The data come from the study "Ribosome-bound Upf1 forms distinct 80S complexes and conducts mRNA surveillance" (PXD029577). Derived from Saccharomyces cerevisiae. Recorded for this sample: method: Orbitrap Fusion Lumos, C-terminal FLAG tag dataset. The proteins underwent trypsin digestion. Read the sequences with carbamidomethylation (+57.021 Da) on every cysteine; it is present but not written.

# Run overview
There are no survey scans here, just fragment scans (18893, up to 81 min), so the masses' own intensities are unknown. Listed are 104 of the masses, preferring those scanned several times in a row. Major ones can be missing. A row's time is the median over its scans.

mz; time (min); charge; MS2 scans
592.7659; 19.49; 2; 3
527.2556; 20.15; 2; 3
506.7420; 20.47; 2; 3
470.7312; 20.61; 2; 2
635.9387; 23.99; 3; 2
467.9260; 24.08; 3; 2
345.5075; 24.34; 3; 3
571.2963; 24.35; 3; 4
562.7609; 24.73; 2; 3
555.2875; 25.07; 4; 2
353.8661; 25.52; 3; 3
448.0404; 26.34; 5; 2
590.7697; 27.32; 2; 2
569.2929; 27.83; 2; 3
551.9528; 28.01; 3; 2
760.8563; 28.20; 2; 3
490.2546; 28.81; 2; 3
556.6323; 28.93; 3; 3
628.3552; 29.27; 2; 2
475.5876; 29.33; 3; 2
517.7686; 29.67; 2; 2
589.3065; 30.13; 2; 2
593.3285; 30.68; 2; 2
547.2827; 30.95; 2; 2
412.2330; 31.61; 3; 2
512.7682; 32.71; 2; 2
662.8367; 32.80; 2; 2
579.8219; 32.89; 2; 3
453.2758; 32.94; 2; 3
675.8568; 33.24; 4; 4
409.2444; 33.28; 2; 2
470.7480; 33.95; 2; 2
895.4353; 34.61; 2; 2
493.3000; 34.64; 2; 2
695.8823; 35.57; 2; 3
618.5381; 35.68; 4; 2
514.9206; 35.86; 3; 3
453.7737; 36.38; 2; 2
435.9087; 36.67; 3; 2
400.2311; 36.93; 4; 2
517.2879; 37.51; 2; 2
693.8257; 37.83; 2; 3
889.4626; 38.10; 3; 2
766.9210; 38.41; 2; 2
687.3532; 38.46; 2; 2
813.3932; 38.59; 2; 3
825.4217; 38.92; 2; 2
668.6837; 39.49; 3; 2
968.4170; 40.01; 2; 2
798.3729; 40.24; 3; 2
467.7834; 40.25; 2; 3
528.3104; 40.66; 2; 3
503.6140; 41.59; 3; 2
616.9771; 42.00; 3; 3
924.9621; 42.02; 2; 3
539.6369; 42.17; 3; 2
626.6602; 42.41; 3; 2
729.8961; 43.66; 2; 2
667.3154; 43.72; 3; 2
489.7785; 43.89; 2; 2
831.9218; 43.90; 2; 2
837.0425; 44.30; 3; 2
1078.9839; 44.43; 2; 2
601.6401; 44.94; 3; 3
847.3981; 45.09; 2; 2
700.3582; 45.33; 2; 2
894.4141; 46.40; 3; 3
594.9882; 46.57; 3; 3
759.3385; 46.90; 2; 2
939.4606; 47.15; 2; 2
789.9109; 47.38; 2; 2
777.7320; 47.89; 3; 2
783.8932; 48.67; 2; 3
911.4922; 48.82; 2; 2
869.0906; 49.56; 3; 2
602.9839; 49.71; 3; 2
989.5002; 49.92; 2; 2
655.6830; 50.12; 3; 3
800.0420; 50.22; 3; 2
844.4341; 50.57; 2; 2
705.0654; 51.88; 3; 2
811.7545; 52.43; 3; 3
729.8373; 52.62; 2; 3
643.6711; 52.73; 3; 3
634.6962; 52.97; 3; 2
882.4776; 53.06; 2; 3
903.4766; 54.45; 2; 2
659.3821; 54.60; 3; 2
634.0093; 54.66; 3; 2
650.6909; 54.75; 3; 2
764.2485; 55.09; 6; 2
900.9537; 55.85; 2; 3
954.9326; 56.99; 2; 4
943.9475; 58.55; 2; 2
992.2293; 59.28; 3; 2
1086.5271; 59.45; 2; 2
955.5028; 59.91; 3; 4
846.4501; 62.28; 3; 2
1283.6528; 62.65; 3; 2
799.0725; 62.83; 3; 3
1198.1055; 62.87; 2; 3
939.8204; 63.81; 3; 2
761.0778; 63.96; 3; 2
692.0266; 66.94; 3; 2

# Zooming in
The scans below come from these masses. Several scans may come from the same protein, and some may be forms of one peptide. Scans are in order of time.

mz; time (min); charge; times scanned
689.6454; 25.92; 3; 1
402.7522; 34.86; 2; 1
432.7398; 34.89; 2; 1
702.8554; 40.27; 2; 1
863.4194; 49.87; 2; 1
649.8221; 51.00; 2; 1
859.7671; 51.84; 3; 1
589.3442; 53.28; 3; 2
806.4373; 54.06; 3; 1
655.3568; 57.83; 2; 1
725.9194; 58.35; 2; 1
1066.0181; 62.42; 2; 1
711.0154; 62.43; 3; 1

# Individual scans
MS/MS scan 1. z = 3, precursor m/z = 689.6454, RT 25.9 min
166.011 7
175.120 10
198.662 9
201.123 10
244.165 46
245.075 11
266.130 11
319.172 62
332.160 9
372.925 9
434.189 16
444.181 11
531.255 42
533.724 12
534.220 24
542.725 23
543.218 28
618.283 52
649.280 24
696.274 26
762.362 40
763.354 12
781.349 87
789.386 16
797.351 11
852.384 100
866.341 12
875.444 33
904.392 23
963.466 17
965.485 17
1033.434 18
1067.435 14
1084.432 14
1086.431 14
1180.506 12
Annotation:
- y1 +R, 175.120
- y3 +GS, 319.172
- y5 +PD, 531.255
- y5^2, 266.130
- y6 +S, 618.283
- y7 +Y, 781.349
- y8 +A, 852.384
- b6-NH3, 696.274
- b10-H2O, 1084.432
- b10-H2O^2, 542.725
- b10-NH3^2, 543.218
- SL internal, 201.123
Suggested sequence: QQGHFDSTNSLAYSPDGSR
Confidence: 90%
From: Periodic tryptophan protein 2 (PWP2, P25635)

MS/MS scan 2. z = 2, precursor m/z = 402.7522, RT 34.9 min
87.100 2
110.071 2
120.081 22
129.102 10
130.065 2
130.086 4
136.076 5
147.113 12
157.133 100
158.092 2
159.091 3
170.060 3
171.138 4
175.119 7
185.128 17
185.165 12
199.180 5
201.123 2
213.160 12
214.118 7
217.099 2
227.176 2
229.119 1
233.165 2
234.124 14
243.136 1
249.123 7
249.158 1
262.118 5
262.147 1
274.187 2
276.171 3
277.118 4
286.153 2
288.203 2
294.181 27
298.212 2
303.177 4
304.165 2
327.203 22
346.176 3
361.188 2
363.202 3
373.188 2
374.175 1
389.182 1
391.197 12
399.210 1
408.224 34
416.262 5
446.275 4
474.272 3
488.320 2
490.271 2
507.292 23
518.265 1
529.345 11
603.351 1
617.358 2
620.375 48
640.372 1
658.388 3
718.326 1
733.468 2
Annotation:
- y1 +K, 147.113
- y2 +F, 294.181
- y3 +N, 408.224
- y4 +V, 507.292
- y5 +L, 620.375
- b2 +AI, 185.128
- b3 +L, 298.212
- b6 +VNF, 658.388
- y1-H2O, 129.102
- y1-NH3, 130.086
- y2-H2O, 276.171
- y3-NH3, 391.197
- y5-NH3, 603.351
- a2, 157.133
- LV-CO internal, 185.165
- IL-CO internal, 199.180
- LV internal, 213.160
- VN internal, 214.118
- IL internal, 227.176
- NF-CO internal, 234.124
- NF internal, 262.118
- LVN internal, 327.203
- VNF internal, 361.188
- LVNF internal, 474.272
- imm F, 120.081
Suggested sequence: AILVNFK
Confidence: 99%
From: Periodic tryptophan protein 2 (PWP2, P25635)

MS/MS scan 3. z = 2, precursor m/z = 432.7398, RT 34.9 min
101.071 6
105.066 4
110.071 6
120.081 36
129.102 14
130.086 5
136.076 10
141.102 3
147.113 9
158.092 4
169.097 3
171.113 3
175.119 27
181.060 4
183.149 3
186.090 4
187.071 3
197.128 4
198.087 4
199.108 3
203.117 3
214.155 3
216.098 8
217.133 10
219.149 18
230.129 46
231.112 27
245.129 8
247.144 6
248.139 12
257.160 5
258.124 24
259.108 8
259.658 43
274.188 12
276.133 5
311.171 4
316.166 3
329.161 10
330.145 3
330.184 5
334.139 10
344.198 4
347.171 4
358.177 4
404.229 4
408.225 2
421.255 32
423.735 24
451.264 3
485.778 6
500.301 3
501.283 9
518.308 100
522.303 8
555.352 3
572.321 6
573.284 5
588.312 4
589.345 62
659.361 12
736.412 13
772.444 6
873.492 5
Annotation:
- y1 +R, 175.119
- y2 +V, 274.188
- y3 +F, 421.255
- y4 +P, 518.308
- y4^2, 259.658
- y5 +A, 589.345
- y6 +F, 736.412
- b2 +QF, 276.133
- b3 +A, 347.171
- y1-NH3, 158.092
- y2-NH3, 257.160
- y3-NH3, 404.229
- y4-H2O, 500.301
- y4-NH3, 501.283
- y5-NH3, 572.321
- b2-H2O, 258.124
- b2-NH3, 259.108
- b3-H2O, 329.161
- b3-NH3, 330.145
- b5-H2O, 573.284
- a1, 101.071
- a2, 248.139
- precursor-H2O^2, 423.735
- AP-CO internal, 141.102
- AP internal, 169.097
- PF-CO internal, 217.133
- FV-CO internal, 219.149
- PF internal, 245.129
- FV internal, 247.144
- FAP internal, 316.166
- PFV internal, 344.198
- imm F, 120.081
Suggested sequence: QFAPFVR
Confidence: 99%
From: Periodic tryptophan protein 2 (PWP2, P25635)

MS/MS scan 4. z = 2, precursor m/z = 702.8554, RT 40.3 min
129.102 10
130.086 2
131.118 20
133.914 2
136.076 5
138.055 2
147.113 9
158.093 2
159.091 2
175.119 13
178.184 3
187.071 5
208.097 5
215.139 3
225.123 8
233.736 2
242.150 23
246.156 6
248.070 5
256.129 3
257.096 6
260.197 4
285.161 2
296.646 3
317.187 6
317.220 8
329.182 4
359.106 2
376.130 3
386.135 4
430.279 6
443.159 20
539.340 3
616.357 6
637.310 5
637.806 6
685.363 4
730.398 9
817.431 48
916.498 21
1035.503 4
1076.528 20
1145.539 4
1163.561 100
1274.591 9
Annotation:
- y1 +R, 175.119
- y2 +A, 246.156
- y4 +LA, 430.279
- y5 +W, 616.357
- y6 +N, 730.398
- y7 +S, 817.431
- y8 +V, 916.498
- y9 +C, 1076.528
- y10 +S, 1163.561
- b2 +LQ, 242.150
- b3 +S, 329.182
- y1-NH3, 158.093
- y11-NH3, 1274.591
- y11-H2O^2, 637.310
- y11-NH3^2, 637.806
- b2-NH3, 225.123
- SC internal, 248.070
- QSC internal, 376.130
- imm W, 159.091
Suggested sequence: LQSCVSNWLAAR
Confidence: 99%
From: Sorting assembly machinery 37 kDa subunit (SAM37, P50110)

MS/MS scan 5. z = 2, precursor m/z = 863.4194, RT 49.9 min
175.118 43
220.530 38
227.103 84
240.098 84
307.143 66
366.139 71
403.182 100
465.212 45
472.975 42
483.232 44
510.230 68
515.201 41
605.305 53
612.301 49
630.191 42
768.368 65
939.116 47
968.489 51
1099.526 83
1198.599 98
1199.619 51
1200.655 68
Annotation:
- y2 +CK, 307.143
- y5 +NLA, 605.305
- y6 +Y, 768.368
- y8 +SL, 968.489
- y9 +M, 1099.526
- y10 +V, 1198.599
- b2-H2O, 240.098
- b5-H2O, 510.230
Suggested sequence: EQGNVVMSLYNLACK
Confidence: 90%
From: Sorting assembly machinery 37 kDa subunit (SAM37, P50110)

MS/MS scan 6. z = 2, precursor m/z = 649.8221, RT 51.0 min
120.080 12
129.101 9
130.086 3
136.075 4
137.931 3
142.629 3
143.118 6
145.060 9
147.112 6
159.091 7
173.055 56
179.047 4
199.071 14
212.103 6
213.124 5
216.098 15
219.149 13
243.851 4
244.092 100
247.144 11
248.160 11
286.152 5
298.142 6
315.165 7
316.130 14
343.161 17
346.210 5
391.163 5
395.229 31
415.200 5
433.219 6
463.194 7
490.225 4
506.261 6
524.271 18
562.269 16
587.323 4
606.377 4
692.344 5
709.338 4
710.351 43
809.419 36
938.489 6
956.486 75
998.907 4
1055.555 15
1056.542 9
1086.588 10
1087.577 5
Annotation:
- y1 +K, 147.112
- y2 +T, 248.160
- y3 +F, 395.229
- y4 +E, 524.271
- y5 +W, 710.351
- y6 +V, 809.419
- y7 +F, 956.486
- y8 +V, 1055.555
- b2 +DG, 173.055
- b3 +A, 244.092
- b4 +V, 343.161
- b5 +F, 490.225
- y1-H2O, 129.101
- y1-NH3, 130.086
- y4-H2O, 506.261
- y5-H2O, 692.344
- a2, 145.060
- a3, 216.098
- a4, 315.165
- VF-CO internal, 219.149
- VF internal, 247.144
- VW internal, 286.152
- WE internal, 316.130
- VFV internal, 346.210
- VWE internal, 415.200
- WEF internal, 463.194
- FVWE internal, 562.269
- imm F, 120.080
- imm W, 159.091
Suggested sequence: DGAVFVWEFTK
Confidence: 99%
From: Periodic tryptophan protein 2 (PWP2, P25635)

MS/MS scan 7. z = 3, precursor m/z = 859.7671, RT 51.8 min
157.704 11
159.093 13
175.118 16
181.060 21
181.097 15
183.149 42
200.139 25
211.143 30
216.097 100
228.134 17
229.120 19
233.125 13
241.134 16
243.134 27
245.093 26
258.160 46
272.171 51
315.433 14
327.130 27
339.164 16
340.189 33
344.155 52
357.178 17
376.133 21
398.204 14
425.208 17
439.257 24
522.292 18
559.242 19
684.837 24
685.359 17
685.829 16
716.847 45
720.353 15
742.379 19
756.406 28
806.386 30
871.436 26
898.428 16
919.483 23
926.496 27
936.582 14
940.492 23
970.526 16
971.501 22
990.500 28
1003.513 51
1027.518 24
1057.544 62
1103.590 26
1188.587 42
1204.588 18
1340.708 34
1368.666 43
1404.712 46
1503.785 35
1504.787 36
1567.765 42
Annotation:
- y7, 806.386
- y9 +AL, 990.500
- y10 +L, 1103.590
- y13 +SDV, 1404.712
- y14 +Y, 1567.765
- y18^2, 1003.513
- b2 +SQ, 216.097
- b3 +Q, 344.155
- y4-H2O, 398.204
- y7-CH4SO, 742.379
- y13-CH4SO, 1340.708
- y14-CH4SO, 1503.785
- b3-NH3, 327.130
- b4-H2O, 425.208
- QVE-H2O internal, 339.164
- EPI internal, 340.189
- QVE internal, 357.178
- VEPI internal, 439.257
- y14-CH4SO M+1, 1504.787
Suggested sequence: SQQVEPIEVYSDVLALSM[Oxidation]RPDGK
Confidence: 90%
From: Periodic tryptophan protein 2 (PWP2, P25635)

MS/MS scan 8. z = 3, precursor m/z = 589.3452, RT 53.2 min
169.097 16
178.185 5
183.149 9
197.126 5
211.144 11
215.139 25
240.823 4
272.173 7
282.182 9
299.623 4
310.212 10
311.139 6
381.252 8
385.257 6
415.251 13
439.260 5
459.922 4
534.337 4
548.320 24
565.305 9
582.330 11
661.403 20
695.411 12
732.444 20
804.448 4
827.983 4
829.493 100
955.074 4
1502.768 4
Annotation:
- y2 +PR, 272.173
- y3 +L, 385.257
- y4 +Y, 548.320
- y5 +I, 661.403
- y6 +A, 732.444
- y7 +P, 829.493
- y7^2, 415.251
- a2, 215.139
- PA internal, 169.097
- IP-CO internal, 183.149
- IP internal, 211.144
- IPA internal, 282.182
- PLV internal, 310.212
- PLVA internal, 381.252
Suggested sequence: EIPLVASNIPAIYLPR
Confidence: 90%
From: Periodic tryptophan protein 2 (PWP2, P25635)

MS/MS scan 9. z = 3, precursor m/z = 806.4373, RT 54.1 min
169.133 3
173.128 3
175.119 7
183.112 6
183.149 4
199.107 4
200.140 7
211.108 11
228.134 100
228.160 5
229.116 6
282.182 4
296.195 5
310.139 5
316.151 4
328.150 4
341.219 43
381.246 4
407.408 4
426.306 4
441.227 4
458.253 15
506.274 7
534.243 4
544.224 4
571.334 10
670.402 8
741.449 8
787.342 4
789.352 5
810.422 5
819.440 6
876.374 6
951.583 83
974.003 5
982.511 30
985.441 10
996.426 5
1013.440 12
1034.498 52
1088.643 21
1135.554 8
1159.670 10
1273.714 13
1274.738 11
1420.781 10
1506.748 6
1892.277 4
Annotation:
- y1 +R, 175.119
- y3 +PW, 458.253
- y4 +L, 571.334
- y5 +V, 670.402
- y6 +A, 741.449
- y8 +PL, 951.583
- y9 +H, 1088.643
- y10 +A, 1159.670
- y11 +N, 1273.714
- y12 +F, 1420.781
- y17^2, 982.511
- b2 +LN, 228.134
- b3 +I, 341.219
- y3-NH3, 441.227
- y14-NH3^2, 810.422
- y17-NH3^2, 974.003
- b2-NH3, 211.108
- a2, 200.140
- PT internal, 199.107
- PLA internal, 282.182
- PTE-H2O internal, 310.139
- PTE internal, 328.150
- PTESE internal, 544.224
Suggested sequence: LNILPTESEFNAHPLAVLPWR
Confidence: 99%
From: Methylenetetrahydrofolate reductase 2 (MET13, P53128)

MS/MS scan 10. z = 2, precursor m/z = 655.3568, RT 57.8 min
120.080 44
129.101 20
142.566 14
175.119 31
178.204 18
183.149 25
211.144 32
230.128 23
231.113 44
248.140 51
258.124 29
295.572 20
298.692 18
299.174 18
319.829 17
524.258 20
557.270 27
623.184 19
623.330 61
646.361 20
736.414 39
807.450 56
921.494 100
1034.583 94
Annotation:
- y1 +R, 175.119
- y4 +MAF, 524.258
- y5 +V, 623.330
- y6 +L, 736.414
- y7 +A, 807.450
- y8 +N, 921.494
- y9 +L, 1034.583
- b2-H2O, 258.124
- b5-NH3, 557.270
- a2, 248.140
- imm F, 120.080
Suggested sequence: QFLNALVMAFR
Confidence: 99%
From: Periodic tryptophan protein 2 (PWP2, P25635)

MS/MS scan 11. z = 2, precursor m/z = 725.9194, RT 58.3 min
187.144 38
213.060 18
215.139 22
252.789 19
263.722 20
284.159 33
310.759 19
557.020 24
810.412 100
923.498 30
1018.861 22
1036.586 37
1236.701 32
Annotation:
- y6, 810.412
- y7 +I, 923.498
- y8 +L, 1036.586
- y10 +SI, 1236.701
- b2 +TL, 215.139
- b3-H2O, 284.159
- a2, 187.144
Suggested sequence: TLSILIPIYFDR
Confidence: 90%
From: Protein ECM30 (ECM30, Q06673)

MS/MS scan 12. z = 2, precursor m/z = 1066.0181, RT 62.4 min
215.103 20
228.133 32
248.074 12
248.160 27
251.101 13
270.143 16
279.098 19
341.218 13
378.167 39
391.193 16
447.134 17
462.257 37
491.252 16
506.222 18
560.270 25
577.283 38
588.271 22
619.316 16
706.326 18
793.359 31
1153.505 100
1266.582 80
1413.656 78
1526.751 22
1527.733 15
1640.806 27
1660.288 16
Annotation:
- y2 +TK, 248.160
- y4 +DV, 462.257
- y5 +D, 577.283
- y6 +E, 706.326
- y7 +S, 793.359
- y10 +SCL, 1153.505
- y11 +I, 1266.582
- y12 +F, 1413.656
- y13 +L, 1526.751
- y14 +N, 1640.806
- b2 +VD, 215.103
- b3 +Y, 378.167
- b4 +L, 491.252
- b5-NH3, 588.271
- LN internal, 228.133
- DY-CO internal, 251.101
- DY internal, 279.098
- LNL internal, 341.218
- SEDD internal, 447.134
- DYLN internal, 506.222
Suggested sequence: VDYLNLFISCLSEDDVTK
Confidence: 99%
From: Elongator complex protein 1 (IKI3, Q06706)

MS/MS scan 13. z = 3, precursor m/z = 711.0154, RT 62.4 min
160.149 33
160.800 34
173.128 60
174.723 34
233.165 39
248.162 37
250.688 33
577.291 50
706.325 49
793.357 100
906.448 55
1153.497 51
The same neutral mass as scan 12, in a different charge state and at about the same time. Recurring here: scan 12's y2, y5, y6, y7 and y10.
Annotation:
- y2 +TK, 248.162
- y5 +DDV, 577.291
- y6 +E, 706.325
- y7 +S, 793.357
- y8 +L, 906.448
- y10 +SC, 1153.497
Suggested sequence: VDYLNLFISCLSEDDVTK
Confidence: 90%
From: Elongator complex protein 1 (IKI3, Q06706)

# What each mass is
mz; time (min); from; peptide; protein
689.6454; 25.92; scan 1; QQGHFDSTNSLAYSPDGSR; PWP2
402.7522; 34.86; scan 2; AILVNFK; PWP2
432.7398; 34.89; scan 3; QFAPFVR; PWP2
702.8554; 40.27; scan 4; LQSCVSNWLAAR; SAM37
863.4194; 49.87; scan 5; EQGNVVMSLYNLACK; SAM37
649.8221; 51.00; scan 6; DGAVFVWEFTK; PWP2
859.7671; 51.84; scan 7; SQQVEPIEVYSDVLALSM[Oxidation]RPDGK; PWP2
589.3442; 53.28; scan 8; EIPLVASNIPAIYLPR; PWP2
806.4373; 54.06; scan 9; LNILPTESEFNAHPLAVLPWR; MET13
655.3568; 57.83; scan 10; QFLNALVMAFR; PWP2
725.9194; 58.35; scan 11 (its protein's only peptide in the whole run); TLSILIPIYFDR; ECM30 (rests on one peptide)
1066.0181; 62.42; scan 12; VDYLNLFISCLSEDDVTK; IKI3
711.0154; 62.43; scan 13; VDYLNLFISCLSEDDVTK; IKI3

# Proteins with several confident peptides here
- Scans 1, 2, 3, 6, 7, 8 and 10: 7 peptides of Periodic tryptophan protein 2 (PWP2, P25635). These scans cover residues 79-85, 132-138, 212-222, 341-359, 506-528, 734-744 and 762-777 of its 923 residues.
- Scans 4 and 5: 2 peptides of Sorting assembly machinery 37 kDa subunit (SAM37, P50110). These scans cover residues 229-240 and 311-325 of its 327 residues.